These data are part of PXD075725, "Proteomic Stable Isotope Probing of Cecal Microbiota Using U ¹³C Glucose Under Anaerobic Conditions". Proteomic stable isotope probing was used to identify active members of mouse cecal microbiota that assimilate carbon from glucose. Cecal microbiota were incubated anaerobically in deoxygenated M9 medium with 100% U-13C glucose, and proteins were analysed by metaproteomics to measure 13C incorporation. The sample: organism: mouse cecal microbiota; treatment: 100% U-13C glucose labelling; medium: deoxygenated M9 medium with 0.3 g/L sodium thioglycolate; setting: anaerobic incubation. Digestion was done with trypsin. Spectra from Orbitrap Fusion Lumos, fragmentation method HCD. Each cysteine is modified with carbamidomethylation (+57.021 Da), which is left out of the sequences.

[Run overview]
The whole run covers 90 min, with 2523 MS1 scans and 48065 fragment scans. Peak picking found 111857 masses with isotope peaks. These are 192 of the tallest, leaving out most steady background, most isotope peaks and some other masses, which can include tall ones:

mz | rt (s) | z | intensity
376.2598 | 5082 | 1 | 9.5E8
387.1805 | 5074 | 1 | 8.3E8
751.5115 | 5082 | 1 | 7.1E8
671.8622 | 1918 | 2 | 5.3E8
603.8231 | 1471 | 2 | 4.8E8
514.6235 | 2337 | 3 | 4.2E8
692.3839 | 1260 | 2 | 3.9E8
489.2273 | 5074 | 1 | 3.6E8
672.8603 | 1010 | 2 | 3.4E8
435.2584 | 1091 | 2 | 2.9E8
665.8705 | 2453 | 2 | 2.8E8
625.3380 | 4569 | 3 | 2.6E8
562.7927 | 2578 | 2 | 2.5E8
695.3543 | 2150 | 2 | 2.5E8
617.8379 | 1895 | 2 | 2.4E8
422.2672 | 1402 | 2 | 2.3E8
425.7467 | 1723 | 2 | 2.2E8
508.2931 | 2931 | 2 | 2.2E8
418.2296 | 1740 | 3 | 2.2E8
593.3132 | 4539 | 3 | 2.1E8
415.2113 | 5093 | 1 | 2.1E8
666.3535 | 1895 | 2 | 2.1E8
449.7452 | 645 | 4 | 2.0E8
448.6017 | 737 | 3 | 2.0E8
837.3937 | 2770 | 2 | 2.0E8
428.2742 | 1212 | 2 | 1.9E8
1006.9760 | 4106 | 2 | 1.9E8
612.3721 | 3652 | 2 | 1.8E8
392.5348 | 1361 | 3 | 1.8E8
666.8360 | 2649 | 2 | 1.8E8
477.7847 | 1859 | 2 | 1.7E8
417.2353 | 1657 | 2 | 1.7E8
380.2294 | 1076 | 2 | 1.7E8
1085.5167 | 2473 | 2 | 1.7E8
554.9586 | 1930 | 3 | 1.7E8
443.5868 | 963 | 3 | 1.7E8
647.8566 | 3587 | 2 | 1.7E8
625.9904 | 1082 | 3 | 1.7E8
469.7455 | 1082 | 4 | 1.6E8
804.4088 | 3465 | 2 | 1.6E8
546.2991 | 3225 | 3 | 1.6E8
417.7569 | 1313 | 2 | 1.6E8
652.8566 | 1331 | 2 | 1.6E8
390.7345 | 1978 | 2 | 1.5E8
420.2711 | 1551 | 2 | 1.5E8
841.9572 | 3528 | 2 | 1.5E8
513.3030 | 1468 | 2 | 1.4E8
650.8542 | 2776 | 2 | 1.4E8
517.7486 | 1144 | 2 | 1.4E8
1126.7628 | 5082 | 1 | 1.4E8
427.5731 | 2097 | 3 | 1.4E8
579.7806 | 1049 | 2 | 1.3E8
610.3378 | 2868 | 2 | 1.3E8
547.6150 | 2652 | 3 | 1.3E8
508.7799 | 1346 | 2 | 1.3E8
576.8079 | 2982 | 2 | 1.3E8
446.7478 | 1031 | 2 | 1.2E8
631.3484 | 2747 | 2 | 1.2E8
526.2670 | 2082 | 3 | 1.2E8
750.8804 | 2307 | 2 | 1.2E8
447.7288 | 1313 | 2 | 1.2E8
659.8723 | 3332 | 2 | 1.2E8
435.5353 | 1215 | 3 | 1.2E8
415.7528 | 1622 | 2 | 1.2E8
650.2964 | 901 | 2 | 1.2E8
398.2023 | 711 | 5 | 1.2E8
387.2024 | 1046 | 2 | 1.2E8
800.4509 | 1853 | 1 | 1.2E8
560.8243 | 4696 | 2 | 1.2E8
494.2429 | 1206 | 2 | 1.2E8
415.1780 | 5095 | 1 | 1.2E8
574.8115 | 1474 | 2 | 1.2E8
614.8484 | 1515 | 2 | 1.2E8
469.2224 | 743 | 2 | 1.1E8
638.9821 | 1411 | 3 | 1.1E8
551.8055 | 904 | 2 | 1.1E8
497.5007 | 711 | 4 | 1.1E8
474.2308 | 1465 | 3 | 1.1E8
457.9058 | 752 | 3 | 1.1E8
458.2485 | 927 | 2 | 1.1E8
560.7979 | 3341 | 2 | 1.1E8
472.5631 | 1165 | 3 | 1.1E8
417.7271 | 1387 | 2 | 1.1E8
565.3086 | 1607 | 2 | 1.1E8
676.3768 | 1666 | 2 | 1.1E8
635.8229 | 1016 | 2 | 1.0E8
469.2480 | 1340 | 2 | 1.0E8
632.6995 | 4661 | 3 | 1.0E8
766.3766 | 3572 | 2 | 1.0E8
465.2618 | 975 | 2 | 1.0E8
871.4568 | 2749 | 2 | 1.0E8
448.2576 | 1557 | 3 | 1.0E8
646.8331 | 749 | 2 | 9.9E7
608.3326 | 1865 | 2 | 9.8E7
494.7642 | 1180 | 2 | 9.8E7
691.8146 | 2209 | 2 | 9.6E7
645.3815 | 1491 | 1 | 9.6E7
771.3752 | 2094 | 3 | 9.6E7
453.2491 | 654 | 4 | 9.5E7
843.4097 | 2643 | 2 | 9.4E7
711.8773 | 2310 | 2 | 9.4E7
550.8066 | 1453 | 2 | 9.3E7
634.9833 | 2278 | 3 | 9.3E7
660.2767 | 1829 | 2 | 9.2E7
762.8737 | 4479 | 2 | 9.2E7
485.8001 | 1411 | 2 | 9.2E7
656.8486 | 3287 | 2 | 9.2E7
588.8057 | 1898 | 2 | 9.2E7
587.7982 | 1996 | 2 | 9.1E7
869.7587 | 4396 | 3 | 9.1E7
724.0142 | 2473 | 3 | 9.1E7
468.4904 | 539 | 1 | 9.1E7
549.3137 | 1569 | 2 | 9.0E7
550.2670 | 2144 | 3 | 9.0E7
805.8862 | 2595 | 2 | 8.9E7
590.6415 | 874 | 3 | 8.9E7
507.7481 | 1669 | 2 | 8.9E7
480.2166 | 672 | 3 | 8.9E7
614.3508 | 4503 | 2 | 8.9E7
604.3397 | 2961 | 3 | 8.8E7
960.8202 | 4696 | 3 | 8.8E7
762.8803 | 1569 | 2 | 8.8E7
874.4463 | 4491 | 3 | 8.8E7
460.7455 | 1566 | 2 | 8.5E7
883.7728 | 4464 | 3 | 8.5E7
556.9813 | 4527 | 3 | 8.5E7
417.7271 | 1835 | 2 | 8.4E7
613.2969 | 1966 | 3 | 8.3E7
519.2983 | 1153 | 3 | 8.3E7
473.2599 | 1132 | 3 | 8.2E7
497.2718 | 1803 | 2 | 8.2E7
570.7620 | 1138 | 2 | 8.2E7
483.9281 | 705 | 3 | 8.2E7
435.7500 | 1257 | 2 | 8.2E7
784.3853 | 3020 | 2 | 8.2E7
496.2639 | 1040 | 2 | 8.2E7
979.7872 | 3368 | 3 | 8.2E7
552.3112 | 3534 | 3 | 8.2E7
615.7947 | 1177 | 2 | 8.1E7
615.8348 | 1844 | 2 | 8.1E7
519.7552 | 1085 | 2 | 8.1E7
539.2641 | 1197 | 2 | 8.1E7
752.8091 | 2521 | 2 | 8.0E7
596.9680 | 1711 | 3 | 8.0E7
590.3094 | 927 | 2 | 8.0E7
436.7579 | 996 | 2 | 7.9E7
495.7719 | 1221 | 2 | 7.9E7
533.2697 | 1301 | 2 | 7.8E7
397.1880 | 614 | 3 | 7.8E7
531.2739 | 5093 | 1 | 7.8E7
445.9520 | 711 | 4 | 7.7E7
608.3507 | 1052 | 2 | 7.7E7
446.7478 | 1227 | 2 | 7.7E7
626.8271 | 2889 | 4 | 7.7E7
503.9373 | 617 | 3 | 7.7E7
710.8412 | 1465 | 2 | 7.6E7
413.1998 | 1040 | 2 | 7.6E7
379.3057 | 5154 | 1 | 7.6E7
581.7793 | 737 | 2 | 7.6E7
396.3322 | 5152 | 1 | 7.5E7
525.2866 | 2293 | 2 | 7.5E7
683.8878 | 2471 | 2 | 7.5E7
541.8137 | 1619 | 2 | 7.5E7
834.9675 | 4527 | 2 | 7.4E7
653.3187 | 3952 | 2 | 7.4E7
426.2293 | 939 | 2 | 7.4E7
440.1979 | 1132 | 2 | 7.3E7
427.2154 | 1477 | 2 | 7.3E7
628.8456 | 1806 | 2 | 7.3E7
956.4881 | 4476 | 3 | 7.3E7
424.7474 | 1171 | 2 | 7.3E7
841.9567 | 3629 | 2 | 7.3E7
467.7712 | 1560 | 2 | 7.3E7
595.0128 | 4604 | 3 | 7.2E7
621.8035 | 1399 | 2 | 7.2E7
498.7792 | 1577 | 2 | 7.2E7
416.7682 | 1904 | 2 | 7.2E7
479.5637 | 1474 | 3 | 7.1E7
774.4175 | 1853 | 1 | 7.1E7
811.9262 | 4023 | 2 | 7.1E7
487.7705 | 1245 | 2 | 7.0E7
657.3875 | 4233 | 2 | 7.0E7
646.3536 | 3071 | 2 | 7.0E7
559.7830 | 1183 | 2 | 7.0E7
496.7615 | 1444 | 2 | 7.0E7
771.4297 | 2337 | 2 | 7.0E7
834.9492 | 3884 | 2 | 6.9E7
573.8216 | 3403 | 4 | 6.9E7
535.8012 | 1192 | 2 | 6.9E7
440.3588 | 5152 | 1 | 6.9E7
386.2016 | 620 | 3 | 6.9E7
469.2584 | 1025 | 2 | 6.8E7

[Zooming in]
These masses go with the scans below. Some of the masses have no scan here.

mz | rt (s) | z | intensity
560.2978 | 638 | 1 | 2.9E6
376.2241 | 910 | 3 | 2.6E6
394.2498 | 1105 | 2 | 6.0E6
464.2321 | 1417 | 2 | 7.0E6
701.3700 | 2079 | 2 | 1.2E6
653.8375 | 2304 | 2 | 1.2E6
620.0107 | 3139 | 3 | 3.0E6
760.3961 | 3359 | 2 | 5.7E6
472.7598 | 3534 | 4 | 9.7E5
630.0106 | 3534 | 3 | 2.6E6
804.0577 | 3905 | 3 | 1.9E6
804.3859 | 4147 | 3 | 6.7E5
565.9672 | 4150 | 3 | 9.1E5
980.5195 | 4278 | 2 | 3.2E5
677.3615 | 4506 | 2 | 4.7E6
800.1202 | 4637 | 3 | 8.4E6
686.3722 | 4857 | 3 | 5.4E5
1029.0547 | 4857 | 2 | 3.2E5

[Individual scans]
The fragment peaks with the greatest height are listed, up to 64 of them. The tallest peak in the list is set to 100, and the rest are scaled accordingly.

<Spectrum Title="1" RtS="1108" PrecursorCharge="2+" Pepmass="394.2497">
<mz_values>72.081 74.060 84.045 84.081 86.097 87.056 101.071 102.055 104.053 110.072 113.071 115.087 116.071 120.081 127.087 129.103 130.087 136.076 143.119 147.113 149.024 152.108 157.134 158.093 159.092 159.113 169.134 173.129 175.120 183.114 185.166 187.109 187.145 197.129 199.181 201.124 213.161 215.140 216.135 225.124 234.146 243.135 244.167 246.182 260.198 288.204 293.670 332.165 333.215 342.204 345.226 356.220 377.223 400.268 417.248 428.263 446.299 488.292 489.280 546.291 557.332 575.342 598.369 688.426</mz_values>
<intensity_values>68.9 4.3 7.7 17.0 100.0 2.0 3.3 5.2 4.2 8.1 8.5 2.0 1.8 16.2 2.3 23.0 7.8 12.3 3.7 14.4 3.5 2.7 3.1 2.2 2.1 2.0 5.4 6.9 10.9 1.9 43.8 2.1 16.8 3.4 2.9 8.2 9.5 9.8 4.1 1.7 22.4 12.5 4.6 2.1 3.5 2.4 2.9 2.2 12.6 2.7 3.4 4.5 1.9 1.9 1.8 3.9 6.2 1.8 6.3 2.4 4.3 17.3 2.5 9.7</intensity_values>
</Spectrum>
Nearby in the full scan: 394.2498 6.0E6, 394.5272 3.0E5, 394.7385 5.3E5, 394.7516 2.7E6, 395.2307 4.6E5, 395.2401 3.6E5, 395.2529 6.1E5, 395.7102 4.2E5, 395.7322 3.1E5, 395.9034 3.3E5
Fragment matches: 72.081 Imm-V, 84.045 Imm-E-H2O, 84.081 Imm-K-NH3, 86.097 Imm-L/I, 102.055 Imm-E, 129.103 y1-H2O, 130.087 y1-NH3, 147.113 y1, 159.113 int VS-CO, 185.166 a2, 187.109 int VS, 213.161 b2, 215.140 y4-NH3^2+, 216.135 y2-H2O, 225.124 int LE-H2O, 234.146 y2, 243.135 int LE, 333.215 y3, 342.204 b3, 356.220 int LEI, 446.299 y4, 557.332 y5-H2O, 575.342 y5, 688.426 y6
Possible identities:
  VLEIVSK, probability 45%
  VLELVSK, probability 45%
Leucine and isoleucine cannot be told apart here.

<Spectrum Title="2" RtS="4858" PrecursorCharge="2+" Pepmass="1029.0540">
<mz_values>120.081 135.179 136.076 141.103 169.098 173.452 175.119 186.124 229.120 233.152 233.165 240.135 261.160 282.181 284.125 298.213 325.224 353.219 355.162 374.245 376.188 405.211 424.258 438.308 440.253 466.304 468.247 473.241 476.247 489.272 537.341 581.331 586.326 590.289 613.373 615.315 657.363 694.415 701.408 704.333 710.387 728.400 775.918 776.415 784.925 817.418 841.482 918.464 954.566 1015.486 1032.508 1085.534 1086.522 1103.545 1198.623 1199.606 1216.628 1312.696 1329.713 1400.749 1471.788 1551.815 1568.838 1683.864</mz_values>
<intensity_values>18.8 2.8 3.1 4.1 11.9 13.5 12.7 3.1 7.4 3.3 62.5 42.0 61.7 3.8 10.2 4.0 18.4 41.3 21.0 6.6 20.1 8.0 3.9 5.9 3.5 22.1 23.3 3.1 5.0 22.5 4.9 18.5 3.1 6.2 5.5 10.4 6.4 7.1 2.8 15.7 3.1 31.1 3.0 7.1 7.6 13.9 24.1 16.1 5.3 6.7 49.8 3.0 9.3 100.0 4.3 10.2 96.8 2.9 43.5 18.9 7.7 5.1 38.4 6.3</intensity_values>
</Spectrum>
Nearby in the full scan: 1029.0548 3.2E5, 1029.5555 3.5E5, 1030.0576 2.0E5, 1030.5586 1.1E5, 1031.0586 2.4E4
Fragment matches: 120.081 Imm-F, 141.103 int PA-CO, 169.098 int PA, 175.119 y1, 229.120 int LD, 233.165 a2, 240.135 int PAA, 261.160 b2, 284.125 int DPA, 298.213 int AII, 353.219 int PAAI, 355.162 int DPAA, 374.245 b3, 376.188 int FLD, 405.211 y3, 466.304 int PAAII, 473.241 int FLDP, 476.247 y4, 489.272 b4, 537.341 int PAAIIA, 586.326 b5, 590.289 y5, 657.363 b6, 704.333 y6, 710.387 b7-H2O, 728.400 b7, 775.918 y15-H2O^2+, 776.415 y15-NH3^2+, 784.925 y15^2+, 817.418 y7, 841.482 b8, 918.464 y8, 954.566 b9, 1015.486 y9-NH3, 1032.508 y9, 1085.534 y10-H2O, 1086.522 y10-NH3, 1103.545 y10, 1198.623 y11-H2O, 1199.606 y11-NH3, 1216.628 y11, 1312.696 y12-NH3, 1329.713 y12, 1400.749 y13, 1471.788 y14, 1551.815 y15-NH3, 1568.838 y15, 1683.864 y16
Possible identities:
  LFLDPAAIIANTLNNATER, probability 99%

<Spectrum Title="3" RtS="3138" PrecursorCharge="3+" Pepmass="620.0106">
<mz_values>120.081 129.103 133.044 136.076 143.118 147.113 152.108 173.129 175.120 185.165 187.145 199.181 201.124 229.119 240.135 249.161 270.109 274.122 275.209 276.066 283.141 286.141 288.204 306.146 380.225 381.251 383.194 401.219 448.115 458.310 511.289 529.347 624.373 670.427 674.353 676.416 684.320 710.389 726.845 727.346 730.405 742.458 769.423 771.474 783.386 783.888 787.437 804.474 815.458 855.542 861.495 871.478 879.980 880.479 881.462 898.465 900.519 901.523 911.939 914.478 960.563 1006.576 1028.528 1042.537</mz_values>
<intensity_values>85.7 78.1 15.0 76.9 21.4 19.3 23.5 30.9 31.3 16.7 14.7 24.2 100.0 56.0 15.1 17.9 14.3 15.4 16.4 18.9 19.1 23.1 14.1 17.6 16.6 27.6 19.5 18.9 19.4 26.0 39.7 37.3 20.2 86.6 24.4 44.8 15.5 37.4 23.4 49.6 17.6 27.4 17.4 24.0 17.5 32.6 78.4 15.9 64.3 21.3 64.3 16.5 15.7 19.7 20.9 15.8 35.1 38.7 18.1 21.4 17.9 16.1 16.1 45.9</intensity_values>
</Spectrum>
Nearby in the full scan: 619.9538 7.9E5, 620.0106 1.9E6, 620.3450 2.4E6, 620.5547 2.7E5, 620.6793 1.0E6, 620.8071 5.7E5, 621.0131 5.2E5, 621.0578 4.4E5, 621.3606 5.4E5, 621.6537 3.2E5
Fragment matches: 120.081 Imm-F, 175.120 y1, 201.124 a2, 229.119 b2, 286.141 b3, 458.310 y4, 529.347 y5, 676.416 y6, 730.405 y13^2+, 804.474 y7, 815.458 y15^2+, 861.495 y8, 879.980 y16^2+, 880.479 y16^2+ iso1, 898.465 b8, 960.563 y9
Possible identities:
  VEGIDKQQVGQFAALVR, probability 99%

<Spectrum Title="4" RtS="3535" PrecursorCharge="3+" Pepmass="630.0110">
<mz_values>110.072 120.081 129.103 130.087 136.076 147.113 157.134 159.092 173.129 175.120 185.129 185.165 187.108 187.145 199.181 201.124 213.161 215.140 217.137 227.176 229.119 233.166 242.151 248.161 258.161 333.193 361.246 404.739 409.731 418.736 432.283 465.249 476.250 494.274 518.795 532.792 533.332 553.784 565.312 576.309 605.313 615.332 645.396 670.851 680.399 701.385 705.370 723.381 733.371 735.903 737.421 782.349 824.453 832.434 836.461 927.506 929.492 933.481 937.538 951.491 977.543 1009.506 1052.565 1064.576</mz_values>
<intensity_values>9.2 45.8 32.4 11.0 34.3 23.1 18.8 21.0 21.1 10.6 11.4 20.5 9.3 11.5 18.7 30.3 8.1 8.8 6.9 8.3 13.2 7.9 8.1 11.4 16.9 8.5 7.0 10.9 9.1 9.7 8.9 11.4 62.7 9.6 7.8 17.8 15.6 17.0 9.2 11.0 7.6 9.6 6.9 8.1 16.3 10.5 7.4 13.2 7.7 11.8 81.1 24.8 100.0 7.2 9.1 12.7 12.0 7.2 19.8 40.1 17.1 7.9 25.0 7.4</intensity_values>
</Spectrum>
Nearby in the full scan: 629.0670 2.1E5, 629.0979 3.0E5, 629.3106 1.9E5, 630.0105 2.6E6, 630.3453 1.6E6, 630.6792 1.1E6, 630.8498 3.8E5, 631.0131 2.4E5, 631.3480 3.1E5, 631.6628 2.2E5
Fragment matches: 110.072 Imm-H, 120.081 Imm-F, 129.103 y1-H2O, 130.087 y1-NH3, 147.113 y1, 157.134 int LA-CO, 173.129 int LS-CO, 185.129 int LA, 187.145 int TL-CO, 201.124 int LS, 215.140 int TL, 229.119 int LD, 242.151 int LAG, 248.161 y2, 258.161 y5-H2O^2+, 361.246 y3, 409.731 b8-H2O^2+, 418.736 b8^2+, 432.283 y4, 476.250 b9^2+, 494.274 b4, 532.792 b10^2+, 533.332 y5, 565.312 b5, 576.309 b11^2+, 680.399 y6, 705.370 b7-H2O, 723.381 b7, 737.421 y7, 824.453 y8, 836.461 b8, 933.481 b9-H2O, 937.538 y9, 951.491 b9, 1052.565 y10, 1064.576 b10
Possible identities:
  DKHLAGTLDLSGFTALTK, probability 99%

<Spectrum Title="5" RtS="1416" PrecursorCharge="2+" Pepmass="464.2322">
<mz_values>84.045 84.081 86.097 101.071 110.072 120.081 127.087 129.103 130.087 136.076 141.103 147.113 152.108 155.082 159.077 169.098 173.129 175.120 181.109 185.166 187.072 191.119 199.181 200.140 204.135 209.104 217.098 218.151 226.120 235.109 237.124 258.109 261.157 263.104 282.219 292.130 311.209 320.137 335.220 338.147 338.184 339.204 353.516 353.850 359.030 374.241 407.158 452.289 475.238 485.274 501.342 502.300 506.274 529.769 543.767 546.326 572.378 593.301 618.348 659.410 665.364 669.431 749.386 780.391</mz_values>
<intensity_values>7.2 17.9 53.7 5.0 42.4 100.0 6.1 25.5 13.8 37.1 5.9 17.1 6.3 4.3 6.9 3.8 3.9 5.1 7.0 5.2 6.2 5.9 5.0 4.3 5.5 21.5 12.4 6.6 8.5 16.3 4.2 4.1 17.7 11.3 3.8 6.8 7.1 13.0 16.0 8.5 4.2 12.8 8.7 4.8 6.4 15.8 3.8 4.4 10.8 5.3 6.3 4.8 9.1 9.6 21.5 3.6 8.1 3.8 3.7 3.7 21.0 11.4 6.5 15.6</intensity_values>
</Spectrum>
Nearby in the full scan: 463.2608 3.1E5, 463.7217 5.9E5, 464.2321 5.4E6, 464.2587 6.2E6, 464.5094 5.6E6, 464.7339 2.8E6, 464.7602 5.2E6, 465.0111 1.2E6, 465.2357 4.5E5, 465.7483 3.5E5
Fragment matches: 84.045 Imm-Q-NH3, 84.081 Imm-K-NH3, 86.097 Imm-L/I, 101.071 Imm-Q, 120.081 Imm-F, 129.103 y1-H2O, 130.087 y1-NH3, 136.076 Imm-Y, 147.113 y1, 204.135 y2, 235.109 a2, 261.157 y3, 263.104 b2, 292.130 int YQ, 374.241 y4, 407.158 int DYQ, 485.274 y5-NH3, 502.300 y5, 665.364 y6, 780.391 y7
Possible identities:
  FDYQIGGK, probability 99%

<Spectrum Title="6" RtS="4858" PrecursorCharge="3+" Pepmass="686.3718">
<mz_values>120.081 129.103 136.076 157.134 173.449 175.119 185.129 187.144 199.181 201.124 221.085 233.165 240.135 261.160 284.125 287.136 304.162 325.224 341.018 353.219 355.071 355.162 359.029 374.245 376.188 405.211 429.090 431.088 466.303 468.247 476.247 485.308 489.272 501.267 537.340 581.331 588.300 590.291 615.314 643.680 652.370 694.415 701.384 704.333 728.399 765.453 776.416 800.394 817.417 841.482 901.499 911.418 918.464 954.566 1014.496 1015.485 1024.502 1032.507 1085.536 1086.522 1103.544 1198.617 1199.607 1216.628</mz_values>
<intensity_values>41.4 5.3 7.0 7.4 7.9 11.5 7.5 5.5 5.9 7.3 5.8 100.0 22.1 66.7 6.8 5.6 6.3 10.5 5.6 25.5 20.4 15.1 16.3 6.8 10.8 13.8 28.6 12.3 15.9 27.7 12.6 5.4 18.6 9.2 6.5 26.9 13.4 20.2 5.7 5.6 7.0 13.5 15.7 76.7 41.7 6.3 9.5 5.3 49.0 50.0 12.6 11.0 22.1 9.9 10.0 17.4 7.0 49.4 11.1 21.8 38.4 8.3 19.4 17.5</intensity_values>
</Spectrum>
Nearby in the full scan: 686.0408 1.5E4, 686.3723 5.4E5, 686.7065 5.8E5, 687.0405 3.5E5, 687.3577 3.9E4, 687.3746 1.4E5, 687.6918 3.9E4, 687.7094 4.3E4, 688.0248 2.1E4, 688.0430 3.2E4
The same neutral mass as scan 2, in a different charge state and at about the same time. The peaks in common include that scan's y4, y5, y6, y7, y8, y9, y10 and y11.
Fragment matches: 120.081 Imm-F, 157.134 int AI-CO, 175.119 y1, 185.129 int AI, 233.165 a2, 240.135 int PAA, 261.160 b2, 284.125 int DPA, 287.136 y2-NH3, 304.162 y2, 353.219 int PAAI, 355.162 int DPAA, 374.245 b3, 376.188 int FLD, 405.211 y3, 466.303 int PAAII, 476.247 y4, 489.272 b4, 537.340 int PAAIIA, 590.291 y5, 704.333 y6, 728.399 b7, 776.416 y15-NH3^2+, 800.394 y7-NH3, 817.417 y7, 841.482 b8, 918.464 y8, 954.566 b9, 1014.496 y9-H2O, 1015.485 y9-NH3, 1032.507 y9, 1085.536 y10-H2O, 1086.522 y10-NH3, 1103.544 y10, 1198.617 y11-H2O, 1199.607 y11-NH3, 1216.628 y11
Possible identities:
  LFLDPAAIIANTLNNATER, probability 99%

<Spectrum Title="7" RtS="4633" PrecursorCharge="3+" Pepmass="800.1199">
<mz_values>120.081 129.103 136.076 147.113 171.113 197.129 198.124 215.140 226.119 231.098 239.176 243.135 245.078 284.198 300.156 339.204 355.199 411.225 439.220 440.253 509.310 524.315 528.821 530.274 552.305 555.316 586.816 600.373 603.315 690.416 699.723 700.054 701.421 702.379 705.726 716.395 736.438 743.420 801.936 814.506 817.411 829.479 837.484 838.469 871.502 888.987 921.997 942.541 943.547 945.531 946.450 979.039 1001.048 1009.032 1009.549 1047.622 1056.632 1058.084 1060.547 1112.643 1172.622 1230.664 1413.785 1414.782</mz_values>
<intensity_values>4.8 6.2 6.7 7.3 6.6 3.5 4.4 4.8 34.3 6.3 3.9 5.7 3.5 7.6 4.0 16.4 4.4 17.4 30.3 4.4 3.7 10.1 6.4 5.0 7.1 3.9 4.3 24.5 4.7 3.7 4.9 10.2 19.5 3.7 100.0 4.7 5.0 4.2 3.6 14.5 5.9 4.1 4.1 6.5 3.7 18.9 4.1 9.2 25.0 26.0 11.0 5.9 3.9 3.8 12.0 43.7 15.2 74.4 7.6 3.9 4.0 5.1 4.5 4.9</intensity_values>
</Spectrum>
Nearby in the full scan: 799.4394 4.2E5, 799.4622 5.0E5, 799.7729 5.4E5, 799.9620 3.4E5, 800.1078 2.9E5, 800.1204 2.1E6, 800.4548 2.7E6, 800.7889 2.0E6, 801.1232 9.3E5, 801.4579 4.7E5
Fragment matches: 129.103 y1-H2O, 136.076 Imm-Y, 147.113 y1, 171.113 b2, 284.198 b3, 339.204 int IPQ, 355.199 int PEK, 440.253 int PQIT, 509.310 b5, 528.821 y9^2+, 600.373 y5, 603.315 int PQITY, 701.421 y6, 705.726 y18^3+, 743.420 y19^3+, 814.506 y7, 838.469 y14^2+, 888.987 y15^2+, 943.547 y8, 945.531 y16^2+, 1001.048 y17-NH3^2+, 1056.632 y9, 1058.084 y18^2+, 1413.785 y12, 1414.782 y12 iso1
Possible identities:
  LGIPQITYVDEILELTPEKVK, probability 99%

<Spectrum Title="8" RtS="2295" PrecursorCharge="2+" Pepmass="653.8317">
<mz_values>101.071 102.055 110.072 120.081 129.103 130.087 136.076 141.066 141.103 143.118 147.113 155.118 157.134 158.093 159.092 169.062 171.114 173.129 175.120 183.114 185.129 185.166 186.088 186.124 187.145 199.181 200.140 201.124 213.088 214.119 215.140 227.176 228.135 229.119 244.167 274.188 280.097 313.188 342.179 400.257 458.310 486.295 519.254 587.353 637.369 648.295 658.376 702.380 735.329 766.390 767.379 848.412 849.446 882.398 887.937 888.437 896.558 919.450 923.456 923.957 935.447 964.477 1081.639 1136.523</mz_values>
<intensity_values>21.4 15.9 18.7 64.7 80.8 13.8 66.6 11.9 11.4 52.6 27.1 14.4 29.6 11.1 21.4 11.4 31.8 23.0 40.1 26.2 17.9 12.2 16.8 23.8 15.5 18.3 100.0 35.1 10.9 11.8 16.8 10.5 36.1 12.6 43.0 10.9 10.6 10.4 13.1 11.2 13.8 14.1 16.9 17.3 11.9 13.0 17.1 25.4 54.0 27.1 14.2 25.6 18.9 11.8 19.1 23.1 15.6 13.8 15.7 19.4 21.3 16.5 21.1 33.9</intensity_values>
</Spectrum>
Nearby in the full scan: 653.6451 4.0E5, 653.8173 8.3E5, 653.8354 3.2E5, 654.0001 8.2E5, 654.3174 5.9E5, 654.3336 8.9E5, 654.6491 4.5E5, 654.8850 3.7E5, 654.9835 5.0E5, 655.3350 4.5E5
Fragment matches: none
Possible identities: none found
Several fragments fit a peptide of similar m/z: VAGDDFDEALVR (2+, m/z 653.82): 171.114 b2, 175.120 y1, 228.135 b3, 274.188 y2, 458.310 y4, 587.353 y5, 702.380 y6, 849.446 y7, 964.477 y8, 1136.523 y10

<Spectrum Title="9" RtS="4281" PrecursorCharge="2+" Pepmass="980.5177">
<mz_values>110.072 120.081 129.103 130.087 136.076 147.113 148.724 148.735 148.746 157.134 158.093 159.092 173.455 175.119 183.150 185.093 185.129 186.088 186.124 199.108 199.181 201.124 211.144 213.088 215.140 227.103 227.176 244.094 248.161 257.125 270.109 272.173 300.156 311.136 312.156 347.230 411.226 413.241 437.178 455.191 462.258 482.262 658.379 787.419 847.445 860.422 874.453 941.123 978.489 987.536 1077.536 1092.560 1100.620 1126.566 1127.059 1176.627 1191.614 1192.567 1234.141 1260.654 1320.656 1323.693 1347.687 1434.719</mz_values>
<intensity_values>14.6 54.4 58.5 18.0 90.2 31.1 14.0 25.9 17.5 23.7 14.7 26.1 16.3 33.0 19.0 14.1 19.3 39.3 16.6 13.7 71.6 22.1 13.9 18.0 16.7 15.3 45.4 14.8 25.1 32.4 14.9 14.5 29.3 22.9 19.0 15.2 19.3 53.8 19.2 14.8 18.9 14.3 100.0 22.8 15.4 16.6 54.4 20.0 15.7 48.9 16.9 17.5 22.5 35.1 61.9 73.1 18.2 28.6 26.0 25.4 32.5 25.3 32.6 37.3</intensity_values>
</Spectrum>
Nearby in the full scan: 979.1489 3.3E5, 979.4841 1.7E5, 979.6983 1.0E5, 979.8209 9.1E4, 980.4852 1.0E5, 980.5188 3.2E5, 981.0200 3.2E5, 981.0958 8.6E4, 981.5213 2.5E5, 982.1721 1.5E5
Fragment matches: 129.103 y1-H2O, 130.087 y1-NH3, 147.113 y1, 199.181 a2, 227.176 b2, 248.161 y2, 300.156 int IAD, 312.156 int PVD, 347.230 y3, 411.226 int PVDV, 413.241 b4, 462.258 y4, 658.379 y6, 787.419 y7, 860.422 b8, 874.453 y8, 987.536 y9, 1100.620 y10, 1260.654 y11, 1347.687 y12, 1434.719 y13
Possible identities:
  LIADLSSCILSEPVDVTK, probability 99%

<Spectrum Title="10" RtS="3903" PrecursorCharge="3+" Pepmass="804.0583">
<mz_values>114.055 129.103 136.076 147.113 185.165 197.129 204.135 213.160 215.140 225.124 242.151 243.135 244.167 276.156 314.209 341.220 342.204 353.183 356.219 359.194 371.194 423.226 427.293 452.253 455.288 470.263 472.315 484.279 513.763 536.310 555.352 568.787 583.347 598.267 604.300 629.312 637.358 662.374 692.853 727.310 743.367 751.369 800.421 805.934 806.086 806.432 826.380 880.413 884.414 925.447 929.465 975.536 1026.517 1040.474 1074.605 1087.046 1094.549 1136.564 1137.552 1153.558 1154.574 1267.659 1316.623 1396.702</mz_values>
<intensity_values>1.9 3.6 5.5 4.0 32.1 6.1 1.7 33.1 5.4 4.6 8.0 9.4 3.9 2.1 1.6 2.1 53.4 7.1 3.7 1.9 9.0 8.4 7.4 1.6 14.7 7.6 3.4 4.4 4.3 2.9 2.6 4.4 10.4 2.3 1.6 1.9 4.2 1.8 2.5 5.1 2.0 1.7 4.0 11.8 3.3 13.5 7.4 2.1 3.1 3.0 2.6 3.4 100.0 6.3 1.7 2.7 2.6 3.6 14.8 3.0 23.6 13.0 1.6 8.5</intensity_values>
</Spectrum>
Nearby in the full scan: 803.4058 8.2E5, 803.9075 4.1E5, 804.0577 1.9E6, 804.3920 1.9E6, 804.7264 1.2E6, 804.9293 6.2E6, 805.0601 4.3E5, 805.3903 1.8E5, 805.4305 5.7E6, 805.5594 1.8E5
Fragment matches: 129.103 y1-H2O, 136.076 Imm-Y, 147.113 y1, 204.135 y2, 359.194 b3, 598.267 y5, 629.312 b12^2+, 727.310 y6, 743.367 b14^2+, 826.380 y7, 884.414 b9, 925.447 y8, 1040.474 y9, 1094.549 b11, 1153.558 y10, 1316.623 y11
Possible identities:
  TKEPGANGEPLYLDVVECYAGK, probability 90%
Probable second peptide in the scan: VLEIQPEYTIFEK (2+, m/z 804.93): 213.160 b2, 276.156 y2, 342.204 b3, 423.226 y3, 455.288 b4, 536.310 y4, 583.347 b5, 637.358 y5, 800.421 y6, 929.465 y7, 1026.517 y8, 1154.574 y9, 1267.659 y10, 1396.702 y11

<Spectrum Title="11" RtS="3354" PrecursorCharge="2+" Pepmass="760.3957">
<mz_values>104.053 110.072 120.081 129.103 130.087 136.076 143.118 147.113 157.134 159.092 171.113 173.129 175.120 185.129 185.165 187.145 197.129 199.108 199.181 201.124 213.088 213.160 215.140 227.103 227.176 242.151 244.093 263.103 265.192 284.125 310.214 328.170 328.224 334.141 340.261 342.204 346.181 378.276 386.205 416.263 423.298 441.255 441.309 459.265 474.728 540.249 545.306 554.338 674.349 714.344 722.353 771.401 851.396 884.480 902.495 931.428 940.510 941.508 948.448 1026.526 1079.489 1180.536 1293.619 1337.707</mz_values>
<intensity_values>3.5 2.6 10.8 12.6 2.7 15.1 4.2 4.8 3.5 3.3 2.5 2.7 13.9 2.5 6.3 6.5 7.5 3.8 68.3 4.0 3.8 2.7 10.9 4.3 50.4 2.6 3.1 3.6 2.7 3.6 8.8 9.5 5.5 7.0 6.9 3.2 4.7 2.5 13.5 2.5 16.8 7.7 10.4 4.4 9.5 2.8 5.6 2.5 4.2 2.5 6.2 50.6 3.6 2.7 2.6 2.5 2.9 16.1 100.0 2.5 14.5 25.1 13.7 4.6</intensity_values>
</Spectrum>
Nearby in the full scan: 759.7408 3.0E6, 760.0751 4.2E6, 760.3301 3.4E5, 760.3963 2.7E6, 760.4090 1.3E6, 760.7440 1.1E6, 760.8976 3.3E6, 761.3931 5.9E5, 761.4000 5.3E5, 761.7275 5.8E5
Fragment matches: 104.053 Imm-M, 175.120 y1, 187.145 int LT-CO, 197.129 int LT-H2O, 199.108 int PE-CO, 199.181 a2, 215.140 int LT, 227.103 int PE, 227.176 b2, 310.214 int ILT-H2O, 328.170 int LTM-H2O, 328.224 int ILT, 340.261 b3, 346.181 int LTM, 386.205 y3-NH3, 423.298 b4-H2O, 441.309 b4, 459.265 int ILTM, 474.728 y8^2+, 540.249 y9^2+, 554.338 b5-H2O, 722.353 y6, 851.396 y7, 931.428 y8-NH3, 948.448 y8, 1079.489 y9, 1180.536 y10, 1293.619 y11
Possible identities:
  LILTMPETMSVER, probability 99%
Probable second peptide in the scan: IIDENGGKLPDAIGIPEEQLR (3+, m/z 759.74): 342.204 b3, 416.263 y3, 545.306 y4, 674.349 y5, 771.401 y6, 884.480 y7, 940.510 b9, 941.508 y8, 1337.707 y12

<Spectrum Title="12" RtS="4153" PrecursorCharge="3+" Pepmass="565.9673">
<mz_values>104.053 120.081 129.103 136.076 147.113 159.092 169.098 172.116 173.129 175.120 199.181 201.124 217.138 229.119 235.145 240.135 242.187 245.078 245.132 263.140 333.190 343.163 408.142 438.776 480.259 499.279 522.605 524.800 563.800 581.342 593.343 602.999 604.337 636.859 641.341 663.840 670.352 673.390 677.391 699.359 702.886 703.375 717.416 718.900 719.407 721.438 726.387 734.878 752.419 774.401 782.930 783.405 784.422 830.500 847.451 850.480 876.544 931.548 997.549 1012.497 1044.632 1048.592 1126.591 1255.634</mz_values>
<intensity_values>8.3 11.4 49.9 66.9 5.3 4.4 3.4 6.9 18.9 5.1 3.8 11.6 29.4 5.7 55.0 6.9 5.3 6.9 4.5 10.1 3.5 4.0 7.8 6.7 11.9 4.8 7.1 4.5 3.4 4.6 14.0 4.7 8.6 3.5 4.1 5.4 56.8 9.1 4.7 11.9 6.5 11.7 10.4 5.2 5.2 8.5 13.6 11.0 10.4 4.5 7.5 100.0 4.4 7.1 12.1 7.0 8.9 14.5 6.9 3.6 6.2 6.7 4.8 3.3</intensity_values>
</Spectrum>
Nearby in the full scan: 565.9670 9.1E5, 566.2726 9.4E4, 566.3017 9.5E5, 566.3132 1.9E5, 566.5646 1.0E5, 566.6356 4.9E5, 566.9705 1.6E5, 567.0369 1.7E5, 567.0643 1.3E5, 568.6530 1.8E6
Fragment matches: 104.053 Imm-M, 129.103 y1-H2O, 136.076 Imm-Y, 147.113 y1, 217.138 a2, 245.132 b2, 408.142 int DEY, 604.337 y5, 717.416 y6, 726.387 y12^2+, 782.930 y13^2+, 830.500 y7, 931.548 y8, 1044.632 y9
Possible identities:
  MLDEYLTLLEEAKK, probability 99%

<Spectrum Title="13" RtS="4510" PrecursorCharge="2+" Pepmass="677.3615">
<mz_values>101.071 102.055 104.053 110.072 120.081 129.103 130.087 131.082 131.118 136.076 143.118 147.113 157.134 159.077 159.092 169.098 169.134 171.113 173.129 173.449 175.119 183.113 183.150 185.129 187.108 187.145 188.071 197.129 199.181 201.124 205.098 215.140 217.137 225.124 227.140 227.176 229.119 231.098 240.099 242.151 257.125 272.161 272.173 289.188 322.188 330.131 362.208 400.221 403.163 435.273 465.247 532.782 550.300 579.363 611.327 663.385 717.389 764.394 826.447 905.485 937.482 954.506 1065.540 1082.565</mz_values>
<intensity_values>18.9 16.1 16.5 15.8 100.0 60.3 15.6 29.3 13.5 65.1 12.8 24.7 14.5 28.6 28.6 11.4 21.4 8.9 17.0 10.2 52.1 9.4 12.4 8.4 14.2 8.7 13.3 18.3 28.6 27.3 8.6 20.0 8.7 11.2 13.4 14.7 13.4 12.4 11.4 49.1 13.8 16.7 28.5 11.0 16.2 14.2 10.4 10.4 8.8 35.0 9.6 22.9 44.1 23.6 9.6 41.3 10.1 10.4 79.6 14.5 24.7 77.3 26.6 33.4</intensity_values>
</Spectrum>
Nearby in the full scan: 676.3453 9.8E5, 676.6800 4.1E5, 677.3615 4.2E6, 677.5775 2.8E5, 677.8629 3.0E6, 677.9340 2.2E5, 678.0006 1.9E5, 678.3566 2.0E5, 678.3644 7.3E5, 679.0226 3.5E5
Fragment matches: 101.071 Imm-Q, 120.081 Imm-F, 131.082 a2, 136.076 Imm-Y, 157.134 int AL-CO, 159.077 b2, 175.119 y1, 185.129 int AL, 201.124 int ID-CO, 229.119 int ID, 242.151 int LQ, 257.125 int QQ, 272.161 b3, 322.188 y2, 400.221 b4, 435.273 y3, 532.782 y8-H2O^2+, 550.300 y4, 663.385 y5, 826.447 y6, 937.482 y7-NH3, 954.506 y7, 1065.540 y8-NH3, 1082.565 y8
Possible identities:
  SALQQYIDLFR, probability 99%

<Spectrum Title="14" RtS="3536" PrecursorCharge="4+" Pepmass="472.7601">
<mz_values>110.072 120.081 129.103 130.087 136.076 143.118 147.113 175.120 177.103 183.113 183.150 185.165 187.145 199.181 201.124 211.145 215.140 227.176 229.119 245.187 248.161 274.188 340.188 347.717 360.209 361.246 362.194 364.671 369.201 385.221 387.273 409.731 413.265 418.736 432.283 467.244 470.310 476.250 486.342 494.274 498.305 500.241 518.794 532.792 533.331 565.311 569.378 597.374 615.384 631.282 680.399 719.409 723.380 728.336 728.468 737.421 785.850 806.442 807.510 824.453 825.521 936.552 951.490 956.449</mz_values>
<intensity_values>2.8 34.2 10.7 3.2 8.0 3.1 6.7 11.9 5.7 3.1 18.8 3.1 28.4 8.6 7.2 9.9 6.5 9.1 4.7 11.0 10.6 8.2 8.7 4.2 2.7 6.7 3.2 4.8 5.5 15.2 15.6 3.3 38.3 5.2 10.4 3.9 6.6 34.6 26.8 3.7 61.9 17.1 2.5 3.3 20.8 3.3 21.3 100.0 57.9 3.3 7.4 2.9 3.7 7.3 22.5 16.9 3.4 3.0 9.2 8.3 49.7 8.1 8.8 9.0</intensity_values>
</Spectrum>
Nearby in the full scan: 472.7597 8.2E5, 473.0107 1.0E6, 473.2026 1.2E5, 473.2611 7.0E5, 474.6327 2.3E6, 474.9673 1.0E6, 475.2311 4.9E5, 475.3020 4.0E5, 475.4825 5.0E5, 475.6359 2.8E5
The same neutral mass as scan 4, in a different charge state and at about the same time. Shared peaks include scan 4's y1, y2, y3, y4, y5, y6, y7 and y8.
Fragment matches: 110.072 Imm-H, 120.081 Imm-F, 129.103 y1-H2O, 130.087 y1-NH3, 147.113 y1, 248.161 y2, 360.209 y7-H2O^2+, 361.246 y3, 362.194 b7^2+, 409.731 b8-H2O^2+, 418.736 b8^2+, 432.283 y4, 467.244 b9-H2O^2+, 476.250 b9^2+, 494.274 b4, 532.792 b10^2+, 533.331 y5, 565.311 b5, 680.399 y6, 719.409 y7-H2O, 723.380 b7, 737.421 y7, 806.442 y8-H2O, 824.453 y8, 951.490 b9
Possible identities:
  DKHLAGTLDLSGFTALTK, probability 99%

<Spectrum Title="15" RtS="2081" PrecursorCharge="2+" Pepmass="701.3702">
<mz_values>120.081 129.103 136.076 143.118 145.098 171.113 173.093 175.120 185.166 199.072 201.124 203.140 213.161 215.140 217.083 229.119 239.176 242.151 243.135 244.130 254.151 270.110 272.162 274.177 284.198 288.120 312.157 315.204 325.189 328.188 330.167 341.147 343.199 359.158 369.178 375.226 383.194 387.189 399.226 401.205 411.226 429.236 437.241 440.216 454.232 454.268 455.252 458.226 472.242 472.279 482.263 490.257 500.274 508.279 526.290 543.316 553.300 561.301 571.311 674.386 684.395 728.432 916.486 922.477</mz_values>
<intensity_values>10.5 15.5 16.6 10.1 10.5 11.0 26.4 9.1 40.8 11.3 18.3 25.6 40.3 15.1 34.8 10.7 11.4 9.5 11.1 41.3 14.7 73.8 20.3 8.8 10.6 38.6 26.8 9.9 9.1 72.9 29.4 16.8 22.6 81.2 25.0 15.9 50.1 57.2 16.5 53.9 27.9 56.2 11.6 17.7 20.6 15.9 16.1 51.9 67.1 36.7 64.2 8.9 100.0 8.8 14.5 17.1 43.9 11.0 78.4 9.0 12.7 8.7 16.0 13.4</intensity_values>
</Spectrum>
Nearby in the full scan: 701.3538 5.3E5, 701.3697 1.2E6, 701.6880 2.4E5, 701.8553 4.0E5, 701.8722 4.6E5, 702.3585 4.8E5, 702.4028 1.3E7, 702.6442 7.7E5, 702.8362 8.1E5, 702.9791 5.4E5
Fragment matches: 175.120 y1, 215.140 a2, 243.135 b2, 312.157 b3-H2O, 330.167 b3, 369.178 b4-H2O, 387.189 b4, 508.279 y9^2+, 561.301 y5, 674.386 y6, 916.486 y8
Possible identities:
  LESGVNQLADTVR, probability 90%

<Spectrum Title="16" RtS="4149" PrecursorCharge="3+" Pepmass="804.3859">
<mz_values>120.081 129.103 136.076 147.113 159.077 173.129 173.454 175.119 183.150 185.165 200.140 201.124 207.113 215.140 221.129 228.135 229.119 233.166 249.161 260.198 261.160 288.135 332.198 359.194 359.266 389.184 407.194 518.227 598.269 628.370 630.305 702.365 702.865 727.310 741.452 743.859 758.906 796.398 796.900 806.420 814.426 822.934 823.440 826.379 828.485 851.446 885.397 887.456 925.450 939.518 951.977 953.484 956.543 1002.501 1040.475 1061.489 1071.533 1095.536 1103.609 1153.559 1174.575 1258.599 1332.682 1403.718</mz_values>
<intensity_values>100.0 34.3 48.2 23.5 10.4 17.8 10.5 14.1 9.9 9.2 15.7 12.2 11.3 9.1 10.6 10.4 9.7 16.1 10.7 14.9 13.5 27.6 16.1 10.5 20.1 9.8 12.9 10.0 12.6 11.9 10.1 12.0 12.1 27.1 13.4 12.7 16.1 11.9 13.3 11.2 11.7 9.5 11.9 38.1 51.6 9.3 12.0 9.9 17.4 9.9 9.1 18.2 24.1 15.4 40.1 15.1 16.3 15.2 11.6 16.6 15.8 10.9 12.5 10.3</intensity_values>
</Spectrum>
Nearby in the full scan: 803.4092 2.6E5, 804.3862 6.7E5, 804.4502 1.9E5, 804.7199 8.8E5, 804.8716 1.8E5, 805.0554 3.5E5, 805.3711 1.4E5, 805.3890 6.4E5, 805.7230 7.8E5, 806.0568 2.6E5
Compared with scan 10, the neutral mass is about 0.98 Da heavier. Recurring here: that scan's b3, y1, y5, y6, y7, y8, y9 and y10. Moved by the same mass, divided by the ion's charge: that scan's b9 to 885.397, b11 to 1095.536, b14^2+ to 743.859.
Fragment matches: 129.103 y1-H2O, 136.076 Imm-Y, 147.113 y1, 359.194 b3, 598.269 y5, 727.310 y6, 743.859 b14^2+, 826.379 y7, 885.397 b9, 925.450 y8, 1040.475 y9, 1095.536 b11, 1153.559 y10, 1258.599 b12
Possible identities:
  TKEPGAN[+0.9840]GEPLYLDVVECYAGK, probability 80%
  anything else, probability 20%

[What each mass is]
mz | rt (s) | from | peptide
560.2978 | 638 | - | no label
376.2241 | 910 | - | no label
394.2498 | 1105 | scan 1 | VLEIVSK (I or L uncertain)
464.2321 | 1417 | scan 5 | FDYQIGGK
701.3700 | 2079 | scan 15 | LESGVNQLADTVR
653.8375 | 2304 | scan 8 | no label
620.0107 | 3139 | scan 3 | VEGIDKQQVGQFAALVR
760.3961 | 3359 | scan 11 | LILTMPETMSVER
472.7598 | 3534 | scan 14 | DKHLAGTLDLSGFTALTK
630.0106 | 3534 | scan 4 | DKHLAGTLDLSGFTALTK
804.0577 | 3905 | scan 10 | TKEPGANGEPLYLDVVECYAGK
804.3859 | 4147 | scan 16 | TKEPGAN[+0.9840]GEPLYLDVVECYAGK (uncertain)
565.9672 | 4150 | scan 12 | MLDEYLTLLEEAKK
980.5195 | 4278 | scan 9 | LIADLSSCILSEPVDVTK
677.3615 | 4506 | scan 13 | SALQQYIDLFR
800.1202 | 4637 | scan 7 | LGIPQITYVDEILELTPEKVK
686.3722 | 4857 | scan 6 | LFLDPAAIIANTLNNATER
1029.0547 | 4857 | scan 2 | LFLDPAAIIANTLNNATER